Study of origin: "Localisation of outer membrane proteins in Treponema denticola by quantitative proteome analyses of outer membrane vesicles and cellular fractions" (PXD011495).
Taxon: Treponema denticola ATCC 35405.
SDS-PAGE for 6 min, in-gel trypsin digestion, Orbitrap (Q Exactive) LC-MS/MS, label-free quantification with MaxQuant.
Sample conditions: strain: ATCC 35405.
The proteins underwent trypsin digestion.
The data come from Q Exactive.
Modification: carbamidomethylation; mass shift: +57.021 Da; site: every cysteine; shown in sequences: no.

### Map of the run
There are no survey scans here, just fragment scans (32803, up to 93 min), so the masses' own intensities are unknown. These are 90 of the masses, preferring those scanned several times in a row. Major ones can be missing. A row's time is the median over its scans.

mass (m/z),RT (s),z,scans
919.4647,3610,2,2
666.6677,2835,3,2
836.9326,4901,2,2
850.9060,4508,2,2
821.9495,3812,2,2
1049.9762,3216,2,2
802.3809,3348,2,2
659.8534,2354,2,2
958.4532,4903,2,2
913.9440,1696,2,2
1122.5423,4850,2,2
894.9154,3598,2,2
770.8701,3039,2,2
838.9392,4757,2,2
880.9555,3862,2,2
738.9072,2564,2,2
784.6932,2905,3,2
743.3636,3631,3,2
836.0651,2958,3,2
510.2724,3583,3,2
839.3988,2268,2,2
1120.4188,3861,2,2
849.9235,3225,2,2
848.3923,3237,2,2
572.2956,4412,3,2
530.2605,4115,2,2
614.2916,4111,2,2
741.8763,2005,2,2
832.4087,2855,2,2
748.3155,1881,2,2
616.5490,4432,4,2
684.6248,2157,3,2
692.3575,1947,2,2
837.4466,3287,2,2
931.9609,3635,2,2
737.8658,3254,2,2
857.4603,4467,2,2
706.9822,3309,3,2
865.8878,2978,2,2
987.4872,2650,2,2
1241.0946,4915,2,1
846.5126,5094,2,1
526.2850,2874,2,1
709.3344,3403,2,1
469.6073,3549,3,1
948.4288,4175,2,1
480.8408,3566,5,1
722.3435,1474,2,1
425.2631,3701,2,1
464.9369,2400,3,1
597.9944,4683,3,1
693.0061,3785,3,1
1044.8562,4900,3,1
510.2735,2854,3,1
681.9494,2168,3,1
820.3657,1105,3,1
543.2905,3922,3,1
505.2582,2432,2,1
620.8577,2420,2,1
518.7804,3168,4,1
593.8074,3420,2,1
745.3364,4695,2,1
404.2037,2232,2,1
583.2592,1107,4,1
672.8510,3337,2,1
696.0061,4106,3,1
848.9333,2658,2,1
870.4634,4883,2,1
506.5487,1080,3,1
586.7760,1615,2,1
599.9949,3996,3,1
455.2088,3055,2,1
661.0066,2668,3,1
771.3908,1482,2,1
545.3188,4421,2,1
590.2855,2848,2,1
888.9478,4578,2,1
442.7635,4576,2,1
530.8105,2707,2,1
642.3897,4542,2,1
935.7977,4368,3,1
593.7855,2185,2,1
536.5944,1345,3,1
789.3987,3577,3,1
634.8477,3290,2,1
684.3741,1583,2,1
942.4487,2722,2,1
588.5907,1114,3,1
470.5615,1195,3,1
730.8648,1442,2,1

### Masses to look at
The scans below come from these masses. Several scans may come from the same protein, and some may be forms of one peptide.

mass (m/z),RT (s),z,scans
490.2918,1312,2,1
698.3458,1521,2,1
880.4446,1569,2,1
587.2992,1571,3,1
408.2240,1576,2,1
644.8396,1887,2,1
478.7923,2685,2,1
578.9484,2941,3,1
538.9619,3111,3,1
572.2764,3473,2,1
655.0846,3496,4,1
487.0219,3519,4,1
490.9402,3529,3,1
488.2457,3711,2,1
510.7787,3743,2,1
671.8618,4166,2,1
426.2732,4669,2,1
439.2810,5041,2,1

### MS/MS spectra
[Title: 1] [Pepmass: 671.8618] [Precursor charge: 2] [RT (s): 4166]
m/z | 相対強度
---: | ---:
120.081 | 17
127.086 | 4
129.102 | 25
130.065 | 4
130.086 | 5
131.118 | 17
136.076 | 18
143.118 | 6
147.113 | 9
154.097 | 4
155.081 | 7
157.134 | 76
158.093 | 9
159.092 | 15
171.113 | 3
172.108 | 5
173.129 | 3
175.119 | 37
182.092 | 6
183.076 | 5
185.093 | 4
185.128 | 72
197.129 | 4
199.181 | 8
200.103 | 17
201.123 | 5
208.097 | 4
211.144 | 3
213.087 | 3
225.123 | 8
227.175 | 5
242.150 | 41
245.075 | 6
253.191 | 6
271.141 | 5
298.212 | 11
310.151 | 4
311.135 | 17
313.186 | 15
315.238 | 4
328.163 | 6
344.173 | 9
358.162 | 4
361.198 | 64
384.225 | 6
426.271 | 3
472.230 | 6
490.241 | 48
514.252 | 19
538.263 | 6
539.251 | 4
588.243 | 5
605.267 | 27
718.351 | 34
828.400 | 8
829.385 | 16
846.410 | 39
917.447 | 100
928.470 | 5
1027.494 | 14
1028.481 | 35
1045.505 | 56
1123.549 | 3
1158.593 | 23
Best hit: ALIQAQLDEWR 99%
Peak identities: 175.12 (y1); 361.20 (y2); 490.24 (y3); 605.27 (y4); 718.35 (y5); 846.41 (y6); 917.45 (y7); 1045.51 (y8); 1158.59 (y9); 185.13 (b2); 298.21 (b3); 426.27 (b4); 158.09 (y1-NH3); 344.17 (y2-NH3); 472.23 (y3-H2O); 588.24 (y4-NH3); 828.40 (y6-H2O); 829.39 (y6-NH3); 1027.49 (y8-H2O); 1028.48 (y8-NH3); 514.25 (y8-H2O 2+); 157.13 (a2); 172.11 (internal QA-CO); 199.18 (internal LI-CO); 200.10 (internal QA); 227.18 (internal LI); 242.15 (internal IQ); 245.08 (internal DE); 313.19 (internal IQA); 328.16 (internal QAQ); 358.16 (internal LDE); 159.09 (imm. W)

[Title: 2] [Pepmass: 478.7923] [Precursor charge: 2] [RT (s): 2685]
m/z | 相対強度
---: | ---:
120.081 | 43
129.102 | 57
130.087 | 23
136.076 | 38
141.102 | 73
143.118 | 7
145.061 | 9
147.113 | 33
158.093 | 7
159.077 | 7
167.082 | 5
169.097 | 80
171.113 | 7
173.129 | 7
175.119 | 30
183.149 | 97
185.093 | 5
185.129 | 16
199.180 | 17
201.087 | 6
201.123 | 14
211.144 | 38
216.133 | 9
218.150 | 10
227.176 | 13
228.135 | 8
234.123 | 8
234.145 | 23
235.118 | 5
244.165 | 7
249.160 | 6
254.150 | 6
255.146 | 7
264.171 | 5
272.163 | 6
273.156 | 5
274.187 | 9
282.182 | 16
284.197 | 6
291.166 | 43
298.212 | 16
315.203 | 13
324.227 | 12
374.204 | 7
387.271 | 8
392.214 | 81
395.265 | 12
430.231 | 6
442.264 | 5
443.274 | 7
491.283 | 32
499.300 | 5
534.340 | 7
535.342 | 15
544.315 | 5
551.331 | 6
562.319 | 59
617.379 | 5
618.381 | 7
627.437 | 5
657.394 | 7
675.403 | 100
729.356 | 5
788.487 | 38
Best hit: APILAVTGSK 99%
Peak identities: 147.11 (y1); 234.15 (y2); 291.17 (y3); 392.21 (y4); 491.28 (y5); 562.32 (y6); 675.40 (y7); 788.49 (y8); 443.27 (y9 2+); 169.10 (b2); 282.18 (b3); 395.27 (b4); 129.10 (y1-H2O); 130.09 (y1-NH3); 216.13 (y2-H2O); 273.16 (y3-H2O); 374.20 (y4-H2O); 657.39 (y7-H2O); 264.17 (b3-H2O); 141.10 (a2); 143.12 (internal AV-CO); 145.06 (internal GS); 159.08 (internal TG); 171.11 (internal AV); 173.13 (internal VT-CO); 183.15 (internal PI-CO); 185.13 (internal LA); 199.18 (internal IL-CO); 201.12 (internal VT); 211.14 (internal PI); 227.18 (internal IL); 254.15 (internal AVT-H2O); 272.16 (internal AVT); 284.20 (internal LAV); 298.21 (internal ILA); 324.23 (internal PIL)

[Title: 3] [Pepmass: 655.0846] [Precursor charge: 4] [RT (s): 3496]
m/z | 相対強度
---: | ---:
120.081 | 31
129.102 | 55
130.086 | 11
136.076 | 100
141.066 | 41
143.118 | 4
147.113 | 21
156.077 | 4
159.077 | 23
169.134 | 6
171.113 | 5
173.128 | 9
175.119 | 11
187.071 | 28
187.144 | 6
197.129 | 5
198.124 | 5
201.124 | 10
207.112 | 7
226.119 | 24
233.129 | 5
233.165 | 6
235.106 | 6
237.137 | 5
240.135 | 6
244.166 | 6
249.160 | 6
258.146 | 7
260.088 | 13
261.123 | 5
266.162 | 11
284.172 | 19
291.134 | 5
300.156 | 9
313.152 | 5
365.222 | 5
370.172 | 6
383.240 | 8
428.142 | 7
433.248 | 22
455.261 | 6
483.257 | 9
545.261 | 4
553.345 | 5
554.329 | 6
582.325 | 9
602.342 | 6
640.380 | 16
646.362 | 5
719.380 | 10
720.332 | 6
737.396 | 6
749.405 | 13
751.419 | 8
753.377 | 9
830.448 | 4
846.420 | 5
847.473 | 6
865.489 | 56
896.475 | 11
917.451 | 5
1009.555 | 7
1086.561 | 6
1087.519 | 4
Best hit: ADSGDIATEKDTSIAYLPQSGIVHK isolated at M+1 90%
Peak identities: 147.11 (y1); 284.17 (y2); 383.24 (y3); 553.35 (y5); 640.38 (y6); 865.49 (y8); 433.25 (y8 2+); 187.07 (b2); 129.10 (y1-H2O); 130.09 (y1-NH3); 266.16 (y2-H2O); 847.47 (y8-H2O); 428.14 (b5-H2O); 159.08 (a2); 143.12 (internal GI-CO); 171.11 (internal GI); 173.13 (internal SI-CO); 198.12 (internal PQ-CO); 201.12 (internal SI); 207.11 (internal AY-CO); 226.12 (internal PQ); 235.11 (internal AY); 237.14 (internal VH); 240.14 (internal EK-H2O); 258.15 (internal EK); 260.09 (internal DSG); 300.16 (internal DIA); 313.15 (internal PQS); 370.17 (internal PQSG); 483.26 (internal PQSGI); 582.33 (internal PQSGIV); 136.08 (imm. Y)

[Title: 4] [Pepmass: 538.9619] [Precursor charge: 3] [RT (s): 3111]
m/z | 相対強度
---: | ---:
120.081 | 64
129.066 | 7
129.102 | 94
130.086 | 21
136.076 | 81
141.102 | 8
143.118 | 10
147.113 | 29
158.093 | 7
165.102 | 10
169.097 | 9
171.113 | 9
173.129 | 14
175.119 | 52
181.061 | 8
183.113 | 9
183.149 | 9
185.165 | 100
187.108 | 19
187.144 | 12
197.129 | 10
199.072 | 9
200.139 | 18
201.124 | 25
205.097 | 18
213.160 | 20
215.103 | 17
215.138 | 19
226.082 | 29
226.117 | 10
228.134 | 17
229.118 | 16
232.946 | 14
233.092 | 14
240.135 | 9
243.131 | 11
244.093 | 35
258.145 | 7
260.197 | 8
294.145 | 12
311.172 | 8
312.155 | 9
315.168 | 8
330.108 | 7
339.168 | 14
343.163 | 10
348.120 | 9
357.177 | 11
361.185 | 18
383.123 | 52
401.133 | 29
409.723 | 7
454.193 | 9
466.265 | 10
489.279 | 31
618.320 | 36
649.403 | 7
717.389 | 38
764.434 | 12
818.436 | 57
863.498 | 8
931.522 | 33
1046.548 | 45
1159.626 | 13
Best hit: VIENLDLTVEKGER 99%
Peak identities: 175.12 (y1); 361.19 (y3); 489.28 (y4); 618.32 (y5); 717.39 (y6); 818.44 (y7); 409.72 (y7 2+); 931.52 (y8); 466.27 (y8 2+); 1046.55 (y9); 1159.63 (y10); 213.16 (b2); 158.09 (y1-NH3); 185.17 (a2); 315.17 (internal EKG); 339.17 (internal IEN-H2O); 343.16 (internal NLD); 357.18 (internal IEN)

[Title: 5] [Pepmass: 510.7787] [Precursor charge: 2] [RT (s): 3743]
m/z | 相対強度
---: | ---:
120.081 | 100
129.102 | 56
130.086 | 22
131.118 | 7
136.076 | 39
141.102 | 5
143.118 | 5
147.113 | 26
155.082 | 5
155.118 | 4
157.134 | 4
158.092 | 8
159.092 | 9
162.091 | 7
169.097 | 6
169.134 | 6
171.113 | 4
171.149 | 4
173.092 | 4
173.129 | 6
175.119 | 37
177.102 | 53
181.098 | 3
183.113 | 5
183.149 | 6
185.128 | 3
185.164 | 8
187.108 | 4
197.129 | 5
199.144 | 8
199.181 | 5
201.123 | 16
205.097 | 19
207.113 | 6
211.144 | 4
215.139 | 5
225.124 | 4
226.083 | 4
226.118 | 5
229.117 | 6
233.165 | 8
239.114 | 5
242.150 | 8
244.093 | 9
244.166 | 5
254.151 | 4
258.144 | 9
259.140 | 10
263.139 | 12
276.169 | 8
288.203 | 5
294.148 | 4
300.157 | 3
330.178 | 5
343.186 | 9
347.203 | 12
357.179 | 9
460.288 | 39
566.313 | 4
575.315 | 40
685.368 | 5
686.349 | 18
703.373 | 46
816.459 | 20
Best hit: GFIQDLATR 99%
Peak identities: 175.12 (y1); 276.17 (y2); 347.20 (y3); 460.29 (y4); 575.32 (y5); 703.37 (y6); 816.46 (y7); 205.10 (b2); 158.09 (y1-NH3); 259.14 (y2-NH3); 330.18 (y3-NH3); 685.37 (y6-H2O); 686.35 (y6-NH3); 343.19 (y6-H2O 2+); 177.10 (a2); 155.08 (internal AT-H2O); 157.13 (internal LA-CO); 173.09 (internal AT); 185.13 (internal LA); 201.12 (internal DL-CO); 229.12 (internal DL); 242.15 (internal IQ); 244.09 (internal QD); 300.16 (internal DLA); 357.18 (internal IQD); 120.08 (imm. F)

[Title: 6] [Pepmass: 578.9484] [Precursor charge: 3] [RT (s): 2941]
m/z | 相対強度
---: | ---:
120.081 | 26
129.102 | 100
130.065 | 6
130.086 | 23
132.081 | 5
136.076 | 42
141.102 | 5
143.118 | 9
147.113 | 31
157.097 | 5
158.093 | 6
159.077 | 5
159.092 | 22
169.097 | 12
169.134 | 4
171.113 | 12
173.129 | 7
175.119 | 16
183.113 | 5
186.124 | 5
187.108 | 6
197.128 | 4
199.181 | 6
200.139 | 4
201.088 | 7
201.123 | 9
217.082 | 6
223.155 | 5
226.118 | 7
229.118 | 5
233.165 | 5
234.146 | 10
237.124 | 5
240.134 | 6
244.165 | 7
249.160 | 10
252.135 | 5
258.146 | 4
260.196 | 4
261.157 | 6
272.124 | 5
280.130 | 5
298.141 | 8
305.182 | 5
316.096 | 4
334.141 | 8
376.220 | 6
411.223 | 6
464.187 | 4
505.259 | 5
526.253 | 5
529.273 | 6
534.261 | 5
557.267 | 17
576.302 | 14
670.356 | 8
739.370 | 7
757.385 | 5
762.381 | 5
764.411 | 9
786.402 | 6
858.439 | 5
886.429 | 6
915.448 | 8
Best hit: ARAEELSESWAEAASK 99%
Peak identities: 147.11 (y1); 234.15 (y2); 305.18 (y3); 376.22 (y4); 505.26 (y5); 576.30 (y6); 762.38 (y7); 557.27 (b5); 670.36 (b6); 757.39 (b7); 886.43 (b8); 129.10 (y1-H2O); 130.09 (y1-NH3); 739.37 (b7-H2O); 529.27 (a5); 858.44 (a8); 272.12 (internal AEA); 159.09 (imm. W)

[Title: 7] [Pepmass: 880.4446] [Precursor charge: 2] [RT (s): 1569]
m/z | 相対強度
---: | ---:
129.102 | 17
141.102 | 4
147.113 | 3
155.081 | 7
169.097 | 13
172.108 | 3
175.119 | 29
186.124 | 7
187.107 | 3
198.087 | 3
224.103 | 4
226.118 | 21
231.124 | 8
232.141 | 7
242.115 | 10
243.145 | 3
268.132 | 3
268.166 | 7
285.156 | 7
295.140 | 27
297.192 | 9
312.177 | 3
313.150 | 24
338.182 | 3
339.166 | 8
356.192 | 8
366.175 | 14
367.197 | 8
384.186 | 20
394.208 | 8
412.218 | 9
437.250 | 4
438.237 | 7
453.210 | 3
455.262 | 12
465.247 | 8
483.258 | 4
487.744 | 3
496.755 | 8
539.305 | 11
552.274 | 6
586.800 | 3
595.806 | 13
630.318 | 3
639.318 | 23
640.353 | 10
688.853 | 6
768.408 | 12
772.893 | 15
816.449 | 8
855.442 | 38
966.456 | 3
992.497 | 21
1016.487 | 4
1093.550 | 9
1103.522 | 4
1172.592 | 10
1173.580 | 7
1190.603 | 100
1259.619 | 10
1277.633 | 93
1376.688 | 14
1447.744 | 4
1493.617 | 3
Best hit: ASGPAVSPTHSQTGGLHR 99%
Peak identities: 175.12 (y1); 312.18 (y2); 539.31 (y5); 640.35 (y6); 768.41 (y7); 855.44 (y8); 496.76 (y9 2+); 1093.55 (y10); 1190.60 (y11); 595.81 (y11 2+); 1277.63 (y12); 639.32 (y12 2+); 1376.69 (y13); 688.85 (y13 2+); 1447.74 (y14); 772.89 (y15 2+); 313.15 (b4); 384.19 (b5); 483.26 (b6); 1172.59 (y11-H2O); 1173.58 (y11-NH3); 586.80 (y11-H2O 2+); 1259.62 (y12-H2O); 630.32 (y12-H2O 2+); 198.09 (b3-H2O); 295.14 (b4-H2O); 366.18 (b5-H2O); 465.25 (b6-H2O); 552.27 (b7-H2O); 487.74 (b11-H2O 2+); 1103.52 (b12-NH3); 285.16 (a4); 356.19 (a5); 455.26 (a6); 141.10 (internal PA-CO); 155.08 (internal GP); 169.10 (internal PA); 187.11 (internal VS); 224.10 (internal SGP-H2O); 226.12 (internal GPA); 242.12 (internal SGP); 268.17 (internal PAV)

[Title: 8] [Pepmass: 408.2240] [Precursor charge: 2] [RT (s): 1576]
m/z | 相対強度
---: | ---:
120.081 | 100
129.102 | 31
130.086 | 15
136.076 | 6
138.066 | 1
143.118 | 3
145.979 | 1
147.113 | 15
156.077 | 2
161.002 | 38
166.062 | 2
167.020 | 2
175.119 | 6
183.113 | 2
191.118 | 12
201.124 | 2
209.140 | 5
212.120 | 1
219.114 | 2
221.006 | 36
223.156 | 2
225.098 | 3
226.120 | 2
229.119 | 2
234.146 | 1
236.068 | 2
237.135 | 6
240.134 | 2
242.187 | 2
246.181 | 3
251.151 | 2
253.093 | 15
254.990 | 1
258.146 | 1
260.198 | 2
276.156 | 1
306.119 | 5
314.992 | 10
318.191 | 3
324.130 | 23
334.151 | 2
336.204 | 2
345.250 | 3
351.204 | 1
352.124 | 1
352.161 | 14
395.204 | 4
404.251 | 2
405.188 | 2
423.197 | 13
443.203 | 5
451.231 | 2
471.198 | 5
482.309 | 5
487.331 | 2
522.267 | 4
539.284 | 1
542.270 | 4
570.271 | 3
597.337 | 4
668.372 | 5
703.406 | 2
Best hit: FADHVVK 99%
Peak identities: 147.11 (y1); 246.18 (y2); 345.25 (y3); 482.31 (y4); 597.34 (y5); 668.37 (y6); 219.11 (b2); 471.20 (b4); 570.27 (b5); 129.10 (y1-H2O); 130.09 (y1-NH3); 191.12 (a2); 443.20 (a4); 542.27 (a5); 324.13 (internal ADH); 336.20 (internal HVV); 352.16 (internal DHV); 423.20 (internal ADHV); 451.23 (internal DHVV); 120.08 (imm. F)

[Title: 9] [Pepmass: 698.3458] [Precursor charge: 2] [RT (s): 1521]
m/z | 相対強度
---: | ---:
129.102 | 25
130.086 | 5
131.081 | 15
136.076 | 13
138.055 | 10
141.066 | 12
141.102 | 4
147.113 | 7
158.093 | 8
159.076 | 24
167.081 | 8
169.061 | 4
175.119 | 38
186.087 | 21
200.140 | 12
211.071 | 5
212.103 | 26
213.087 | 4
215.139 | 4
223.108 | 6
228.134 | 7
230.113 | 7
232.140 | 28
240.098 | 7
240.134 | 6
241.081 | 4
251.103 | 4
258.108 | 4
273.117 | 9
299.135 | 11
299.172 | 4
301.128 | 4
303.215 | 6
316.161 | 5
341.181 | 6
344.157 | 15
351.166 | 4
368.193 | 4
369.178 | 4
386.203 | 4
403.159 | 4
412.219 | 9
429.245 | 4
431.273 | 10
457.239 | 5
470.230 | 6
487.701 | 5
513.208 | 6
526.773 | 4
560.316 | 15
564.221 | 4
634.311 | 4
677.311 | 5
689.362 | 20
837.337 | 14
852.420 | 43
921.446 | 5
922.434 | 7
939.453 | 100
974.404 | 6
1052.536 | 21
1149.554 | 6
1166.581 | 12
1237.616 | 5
Best hit: ASANLSYEEQKR 99%
Peak identities: 175.12 (y1); 303.22 (y2); 431.27 (y3); 560.32 (y4); 689.36 (y5); 852.42 (y6); 939.45 (y7); 470.23 (y7 2+); 1052.54 (y8); 526.77 (y8 2+); 1166.58 (y9); 1237.62 (y10); 159.08 (b2); 230.11 (b3); 344.16 (b4); 457.24 (b5); 158.09 (y1-NH3); 921.45 (y7-H2O); 922.43 (y7-NH3); 1149.55 (y9-NH3); 141.07 (b2-H2O); 212.10 (b3-H2O); 131.08 (a2); 316.16 (a4); 429.25 (a5); 186.09 (internal AN); 200.14 (internal NL-CO); 223.11 (internal SY-CO); 228.13 (internal NL); 240.10 (internal EQ-H2O); 251.10 (internal SY); 258.11 (internal EQ); 273.12 (internal SAN); 299.17 (internal ANL); 368.19 (internal EQK-H2O); 386.20 (internal EQK); 136.08 (imm. Y)

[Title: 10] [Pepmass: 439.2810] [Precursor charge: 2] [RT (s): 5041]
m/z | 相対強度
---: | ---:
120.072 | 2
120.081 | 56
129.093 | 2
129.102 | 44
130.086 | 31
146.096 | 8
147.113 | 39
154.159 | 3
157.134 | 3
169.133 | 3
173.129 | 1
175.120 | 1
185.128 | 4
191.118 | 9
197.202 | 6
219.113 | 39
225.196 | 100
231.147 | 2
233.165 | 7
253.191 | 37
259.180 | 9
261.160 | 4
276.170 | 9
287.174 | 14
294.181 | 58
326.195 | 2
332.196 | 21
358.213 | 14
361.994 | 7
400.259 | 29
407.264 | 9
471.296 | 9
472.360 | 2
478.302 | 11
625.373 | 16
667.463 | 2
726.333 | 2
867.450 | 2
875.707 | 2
Best hit: (+26)-LLFAIFK 45%; or (+26)-LLFALFK 45%
I/L variants: identical fragment masses.
Peak identities (top candidate): 147.11 (y1); 294.18 (y2); 407.26 (y3); 478.30 (y4); 625.37 (y5); 253.19 (b2); 400.26 (b3); 471.30 (b4); 129.10 (y1-H2O); 130.09 (y1-NH3); 276.17 (y2-H2O); 225.20 (a2); 157.13 (internal AI-CO); 185.13 (internal AI); 191.12 (internal FA-CO); 219.11 (internal FA); 233.17 (internal LF-CO); 261.16 (internal LF); 332.20 (internal LFA); 120.08 (imm. F)

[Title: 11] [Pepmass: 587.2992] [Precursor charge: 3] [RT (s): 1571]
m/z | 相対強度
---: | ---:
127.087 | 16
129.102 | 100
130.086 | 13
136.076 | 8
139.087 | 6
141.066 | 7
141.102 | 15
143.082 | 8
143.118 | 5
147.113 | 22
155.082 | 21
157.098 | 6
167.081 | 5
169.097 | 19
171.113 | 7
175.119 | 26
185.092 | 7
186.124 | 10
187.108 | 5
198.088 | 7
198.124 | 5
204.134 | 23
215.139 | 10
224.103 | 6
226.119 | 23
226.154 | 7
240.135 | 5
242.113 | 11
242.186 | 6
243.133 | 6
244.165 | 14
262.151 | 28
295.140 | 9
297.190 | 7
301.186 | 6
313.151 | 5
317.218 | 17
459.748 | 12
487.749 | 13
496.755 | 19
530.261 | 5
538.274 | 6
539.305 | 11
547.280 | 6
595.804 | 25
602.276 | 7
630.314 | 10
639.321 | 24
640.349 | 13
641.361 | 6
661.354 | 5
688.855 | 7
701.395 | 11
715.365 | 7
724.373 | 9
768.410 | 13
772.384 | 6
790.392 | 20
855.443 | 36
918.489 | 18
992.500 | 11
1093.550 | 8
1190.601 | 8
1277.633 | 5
The same neutral mass as scan 7, in a different charge state and at about the same time. Recurring here: scan 7's y8, y9 2+, y10, y11, y11 2+, y12, y12 2+ and y13 2+.
Best hit: ASGPAVSPTHSQTGGLHR 99%
Peak identities: 175.12 (y1); 539.31 (y5); 640.35 (y6); 768.41 (y7); 855.44 (y8); 992.50 (y9); 496.76 (y9 2+); 1093.55 (y10); 547.28 (y10 2+); 1190.60 (y11); 595.80 (y11 2+); 1277.63 (y12); 639.32 (y12 2+); 688.86 (y13 2+); 724.37 (y14 2+); 313.15 (b4); 487.75 (y9-H2O 2+); 538.27 (y10-H2O 2+); 630.31 (y12-H2O 2+); 715.37 (y14-H2O 2+); 141.07 (b2-H2O); 198.09 (b3-H2O); 295.14 (b4-H2O); 224.10 (internal SGP-H2O); 226.12 (internal GPA); 242.11 (internal SGP)

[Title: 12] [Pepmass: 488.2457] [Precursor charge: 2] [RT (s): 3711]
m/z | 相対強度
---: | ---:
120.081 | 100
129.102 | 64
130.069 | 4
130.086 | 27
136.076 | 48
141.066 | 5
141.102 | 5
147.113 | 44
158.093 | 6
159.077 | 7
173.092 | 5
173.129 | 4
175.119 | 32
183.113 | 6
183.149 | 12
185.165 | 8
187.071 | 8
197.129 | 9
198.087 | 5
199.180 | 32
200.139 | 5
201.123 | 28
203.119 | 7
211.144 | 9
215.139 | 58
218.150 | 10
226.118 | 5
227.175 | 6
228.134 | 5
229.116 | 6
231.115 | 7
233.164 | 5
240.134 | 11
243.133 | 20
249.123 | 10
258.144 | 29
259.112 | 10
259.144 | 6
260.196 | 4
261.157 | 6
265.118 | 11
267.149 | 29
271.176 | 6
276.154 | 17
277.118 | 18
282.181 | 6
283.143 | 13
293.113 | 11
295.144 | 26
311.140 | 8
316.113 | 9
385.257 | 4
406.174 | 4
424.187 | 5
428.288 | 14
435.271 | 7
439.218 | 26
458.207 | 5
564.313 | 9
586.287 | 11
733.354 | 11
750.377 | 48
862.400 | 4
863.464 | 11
Best hit: LEFFYEK 99%
Peak identities: 147.11 (y1); 276.15 (y2); 439.22 (y3); 586.29 (y4); 733.35 (y5); 862.40 (y6); 243.13 (b2); 129.10 (y1-H2O); 130.09 (y1-NH3); 258.14 (y2-H2O); 215.14 (a2); 406.17 (internal EFF-H2O); 424.19 (internal EFF); 458.21 (internal FFY); 120.08 (imm. F); 136.08 (imm. Y)
Probable co-eluting peptide: IIGEEFIR, charge 2, m/z 488.78; its peaks: 175.12 (y1); 227.18 (b2); 435.27 (y3); 564.31 (y4); 750.38 (y6); 863.46 (y7)

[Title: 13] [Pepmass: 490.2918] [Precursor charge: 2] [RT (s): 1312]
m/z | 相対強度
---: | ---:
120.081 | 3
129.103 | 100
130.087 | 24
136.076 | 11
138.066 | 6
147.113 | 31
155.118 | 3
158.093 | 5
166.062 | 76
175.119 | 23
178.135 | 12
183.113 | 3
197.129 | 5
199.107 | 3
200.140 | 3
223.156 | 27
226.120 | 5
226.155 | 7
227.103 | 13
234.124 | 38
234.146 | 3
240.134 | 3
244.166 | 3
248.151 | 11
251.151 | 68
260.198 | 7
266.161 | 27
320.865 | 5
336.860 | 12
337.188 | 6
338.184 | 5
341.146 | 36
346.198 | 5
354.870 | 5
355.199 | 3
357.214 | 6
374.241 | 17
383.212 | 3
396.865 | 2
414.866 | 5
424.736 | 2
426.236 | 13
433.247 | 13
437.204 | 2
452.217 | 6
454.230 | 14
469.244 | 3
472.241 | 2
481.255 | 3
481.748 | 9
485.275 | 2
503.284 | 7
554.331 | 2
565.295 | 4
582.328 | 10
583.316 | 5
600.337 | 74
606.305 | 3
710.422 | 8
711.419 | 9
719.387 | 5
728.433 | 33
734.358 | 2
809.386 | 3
Best hit: IHKPENLK isolated at M+1 99%
Peak identities: 147.11 (y1); 260.20 (y2); 374.24 (y3); 503.28 (y4); 600.34 (y5); 728.43 (y6); 433.25 (y7 2+); 251.15 (b2); 719.39 (b6); 129.10 (y1-H2O); 130.09 (y1-NH3); 357.21 (y3-NH3); 485.28 (y4-H2O); 582.33 (y5-H2O); 583.32 (y5-NH3); 710.42 (y6-H2O); 424.74 (y7-NH3 2+); 223.16 (a2); 337.19 (internal KPE-H2O); 341.15 (internal PEN); 355.20 (internal KPE); 454.23 (internal PENL); 469.24 (internal KPEN); 711.42 (y6-H2O isotope)

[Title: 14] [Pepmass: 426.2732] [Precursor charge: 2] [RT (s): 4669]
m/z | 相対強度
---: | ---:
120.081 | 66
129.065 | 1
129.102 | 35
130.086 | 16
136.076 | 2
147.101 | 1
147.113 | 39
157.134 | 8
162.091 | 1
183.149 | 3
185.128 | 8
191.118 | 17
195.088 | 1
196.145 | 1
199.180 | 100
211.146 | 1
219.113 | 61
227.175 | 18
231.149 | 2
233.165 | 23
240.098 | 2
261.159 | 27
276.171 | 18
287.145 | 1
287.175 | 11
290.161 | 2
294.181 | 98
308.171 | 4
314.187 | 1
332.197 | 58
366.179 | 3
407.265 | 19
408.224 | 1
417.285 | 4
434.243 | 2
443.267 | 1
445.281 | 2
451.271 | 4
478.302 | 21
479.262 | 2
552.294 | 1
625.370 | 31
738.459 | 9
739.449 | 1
Best hit: LLFAIFK 99%
Peak identities: 147.11 (y1); 294.18 (y2); 407.27 (y3); 478.30 (y4); 625.37 (y5); 738.46 (y6); 227.18 (b2); 445.28 (b4); 129.10 (y1-H2O); 130.09 (y1-NH3); 276.17 (y2-H2O); 199.18 (a2); 417.29 (a4); 157.13 (internal AI-CO); 185.13 (internal AI); 191.12 (internal FA-CO); 219.11 (internal FA); 233.17 (internal LF-CO); 261.16 (internal LF); 332.20 (internal LFA); 479.26 (internal FAIF); 120.08 (imm. F)

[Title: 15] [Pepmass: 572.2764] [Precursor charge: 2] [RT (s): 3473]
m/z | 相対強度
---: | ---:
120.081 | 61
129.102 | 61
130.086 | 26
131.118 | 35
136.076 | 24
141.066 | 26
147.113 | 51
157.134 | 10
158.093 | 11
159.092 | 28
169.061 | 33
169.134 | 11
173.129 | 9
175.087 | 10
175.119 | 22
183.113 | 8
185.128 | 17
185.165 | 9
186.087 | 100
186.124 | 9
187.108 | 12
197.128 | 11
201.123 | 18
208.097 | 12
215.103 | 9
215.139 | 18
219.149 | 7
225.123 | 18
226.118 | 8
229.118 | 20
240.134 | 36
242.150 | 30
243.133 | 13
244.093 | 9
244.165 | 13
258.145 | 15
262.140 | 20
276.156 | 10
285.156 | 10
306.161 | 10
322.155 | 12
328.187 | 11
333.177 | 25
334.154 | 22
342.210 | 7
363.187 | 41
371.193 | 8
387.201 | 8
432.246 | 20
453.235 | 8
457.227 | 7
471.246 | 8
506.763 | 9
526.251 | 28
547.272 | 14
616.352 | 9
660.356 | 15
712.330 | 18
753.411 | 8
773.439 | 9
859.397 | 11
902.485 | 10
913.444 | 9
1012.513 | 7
Best hit: ANVFWYSEK 99%
Peak identities: 147.11 (y1); 276.16 (y2); 363.19 (y3); 526.25 (y4); 712.33 (y5); 859.40 (y6); 186.09 (b2); 285.16 (b3); 129.10 (y1-H2O); 130.09 (y1-NH3); 258.15 (y2-H2O); 169.06 (b2-NH3); 158.09 (a2); 120.08 (imm. F); 136.08 (imm. Y); 159.09 (imm. W)

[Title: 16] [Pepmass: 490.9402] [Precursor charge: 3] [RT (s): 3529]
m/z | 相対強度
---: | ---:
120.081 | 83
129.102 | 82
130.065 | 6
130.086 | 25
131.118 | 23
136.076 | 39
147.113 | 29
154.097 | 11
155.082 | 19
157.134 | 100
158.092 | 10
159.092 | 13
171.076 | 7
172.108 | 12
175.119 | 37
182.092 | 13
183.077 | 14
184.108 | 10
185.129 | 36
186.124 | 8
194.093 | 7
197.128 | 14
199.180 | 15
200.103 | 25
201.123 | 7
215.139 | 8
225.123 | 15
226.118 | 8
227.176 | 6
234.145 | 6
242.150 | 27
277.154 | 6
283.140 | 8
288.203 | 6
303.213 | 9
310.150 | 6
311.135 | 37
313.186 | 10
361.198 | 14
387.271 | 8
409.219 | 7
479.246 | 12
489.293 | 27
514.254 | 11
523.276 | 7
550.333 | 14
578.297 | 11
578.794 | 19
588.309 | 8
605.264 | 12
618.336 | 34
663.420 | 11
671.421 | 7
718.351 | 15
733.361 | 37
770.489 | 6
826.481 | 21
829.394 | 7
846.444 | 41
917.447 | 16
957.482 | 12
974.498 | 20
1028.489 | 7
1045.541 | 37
Against scan 1, the neutral mass is about 128.09 Da heavier. Shared peaks include that scan's b2. Shifted by that mass: that scan's y1 to 303.21 (y2 here), y2 to 489.29 (y3 here), y3 to 618.34 (y4 here), y4 to 733.36 (y5 here), y5 to 846.44 (y6 here).
Best hit: ALIQAQLDEWRK 99%
Peak identities: 147.11 (y1); 303.21 (y2); 489.29 (y3); 618.34 (y4); 733.36 (y5); 846.44 (y6); 974.50 (y7); 1045.54 (y8); 523.28 (y8 2+); 185.13 (b2); 129.10 (y1-H2O); 130.09 (y1-NH3); 957.48 (y7-NH3); 479.25 (y7-NH3 2+); 578.30 (y9-H2O 2+); 578.79 (y9-NH3 2+); 157.13 (a2); 313.19 (internal IQA); 159.09 (imm. W)
Probable co-eluting peptide: KTDGSFAEDGKYIYVLR, charge 4, m/z 491.26; its peaks: 175.12 (y1); 288.20 (y2); 387.27 (y3); 550.33 (y4); 663.42 (y5); 826.48 (y6)

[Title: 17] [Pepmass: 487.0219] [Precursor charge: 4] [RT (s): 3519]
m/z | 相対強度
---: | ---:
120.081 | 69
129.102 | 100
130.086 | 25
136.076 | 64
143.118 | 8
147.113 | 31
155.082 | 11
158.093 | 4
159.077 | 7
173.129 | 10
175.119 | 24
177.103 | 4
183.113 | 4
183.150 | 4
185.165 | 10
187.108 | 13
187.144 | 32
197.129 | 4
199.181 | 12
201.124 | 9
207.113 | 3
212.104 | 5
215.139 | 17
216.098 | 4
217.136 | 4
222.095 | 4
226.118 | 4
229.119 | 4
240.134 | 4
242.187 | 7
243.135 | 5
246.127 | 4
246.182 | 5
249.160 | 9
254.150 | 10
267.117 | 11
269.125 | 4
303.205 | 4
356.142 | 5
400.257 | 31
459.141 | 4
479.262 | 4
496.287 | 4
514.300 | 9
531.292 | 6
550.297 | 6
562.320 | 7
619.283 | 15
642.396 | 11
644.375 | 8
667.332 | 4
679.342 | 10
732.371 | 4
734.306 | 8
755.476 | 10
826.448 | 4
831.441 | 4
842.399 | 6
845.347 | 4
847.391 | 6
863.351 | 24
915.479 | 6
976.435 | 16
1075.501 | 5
Best hit: IEDFREADLVIKNPGVK isolated at M+2 99%
Peak identities: 147.11 (y1); 246.18 (y2); 303.21 (y3); 400.26 (y4); 514.30 (y5); 642.40 (y6); 755.48 (y7); 243.14 (b2); 976.44 (b8); 129.10 (y1-H2O); 130.09 (y1-NH3); 215.14 (a2); 254.15 (internal PGV); 269.13 (internal NPG); 120.08 (imm. F)

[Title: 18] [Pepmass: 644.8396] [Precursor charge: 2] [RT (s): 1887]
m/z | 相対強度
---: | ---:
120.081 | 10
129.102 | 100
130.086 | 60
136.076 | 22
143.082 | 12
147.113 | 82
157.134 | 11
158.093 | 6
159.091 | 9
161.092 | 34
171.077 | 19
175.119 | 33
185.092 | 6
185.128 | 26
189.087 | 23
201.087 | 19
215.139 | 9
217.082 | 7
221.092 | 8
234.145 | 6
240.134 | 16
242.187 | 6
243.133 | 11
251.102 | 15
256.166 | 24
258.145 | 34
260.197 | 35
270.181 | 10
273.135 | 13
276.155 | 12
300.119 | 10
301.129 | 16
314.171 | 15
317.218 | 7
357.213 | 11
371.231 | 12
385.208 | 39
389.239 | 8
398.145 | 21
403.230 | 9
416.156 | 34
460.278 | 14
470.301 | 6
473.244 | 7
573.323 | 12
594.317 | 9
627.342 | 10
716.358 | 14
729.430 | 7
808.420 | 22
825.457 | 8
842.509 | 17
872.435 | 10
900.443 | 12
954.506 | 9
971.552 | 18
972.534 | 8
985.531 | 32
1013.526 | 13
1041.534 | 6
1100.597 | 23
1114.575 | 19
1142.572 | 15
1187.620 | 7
Best hit: TSEELRPSIEK 99%
Peak identities: 147.11 (y1); 276.16 (y2); 389.24 (y3); 573.32 (y5); 729.43 (y6); 842.51 (y7); 971.55 (y8); 1100.60 (y9); 1187.62 (y10); 594.32 (y10 2+); 189.09 (b2); 716.36 (b6); 900.44 (b8); 1013.53 (b9); 1142.57 (b10); 129.10 (y1-H2O); 130.09 (y1-NH3); 258.15 (y2-H2O); 371.23 (y3-H2O); 171.08 (b2-H2O); 300.12 (b3-H2O); 161.09 (a2); 985.53 (a9); 1114.58 (a10)

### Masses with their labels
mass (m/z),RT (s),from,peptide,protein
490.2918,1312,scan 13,IHKPENLK isolated at M+1,murD
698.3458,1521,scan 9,ASANLSYEEQKR,"ABC transporter, ATP-binding protein (Q73MV4)"
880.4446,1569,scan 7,ASGPAVSPTHSQTGGLHR,"ABC transporter, ATP-binding protein (Q73MV4)"
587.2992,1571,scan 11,ASGPAVSPTHSQTGGLHR,"ABC transporter, ATP-binding protein (Q73MV4)"
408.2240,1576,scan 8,FADHVVK,Acyltransferase family protein (Q73L76)
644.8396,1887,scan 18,TSEELRPSIEK,murD
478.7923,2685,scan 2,APILAVTGSK,murD
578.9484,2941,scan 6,ARAEELSESWAEAASK,"ABC transporter, ATP-binding protein (Q73MV4)"
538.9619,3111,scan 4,VIENLDLTVEKGER,"ABC transporter, ATP-binding protein (Q73MV4)"
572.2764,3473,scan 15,ANVFWYSEK,murD
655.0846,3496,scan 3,ADSGDIATEKDTSIAYLPQSGIVHK isolated at M+1,"ABC transporter, ATP-binding protein (Q73MV4)"
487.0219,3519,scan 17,IEDFREADLVIKNPGVK isolated at M+2,murD
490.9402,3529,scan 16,ALIQAQLDEWRK,Acyltransferase family protein (Q73L76)
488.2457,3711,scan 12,LEFFYEK,murD
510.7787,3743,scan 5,GFIQDLATR,"ABC transporter, ATP-binding protein (Q73MV4)"
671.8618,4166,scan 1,ALIQAQLDEWR,Acyltransferase family protein (Q73L76)
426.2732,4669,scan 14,LLFAIFK,Acyltransferase family protein (Q73L76)
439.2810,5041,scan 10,(+26)-LLFAIFK (I or L uncertain),Acyltransferase family protein (Q73L76)

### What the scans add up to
- Scans 1, 8, 10, 14 and 16: 4 peptides of Acyltransferase family protein (TDE_1989, Q73L76). These scans cover residues 47-53, 141-147 and 237-248 of its 252 residues.
- Scans 2, 12, 13, 15, 17 and 18: 6 peptides of UDP-N-acetylmuramoylalanine--D-glutamate ligase (murD, Q73QS3). These scans cover residues 45-55, 71-87, 113-122, 242-250, 307-314 and 339-345 of its 476 residues.
- Scans 3, 4, 5, 6, 7, 9 and 11: 6 peptides of ABC transporter, ATP-binding protein (TDE_1403, Q73MV4). These scans cover residues 55-79, 339-370, 518-526, 579-590 and 647-662 of its 667 residues.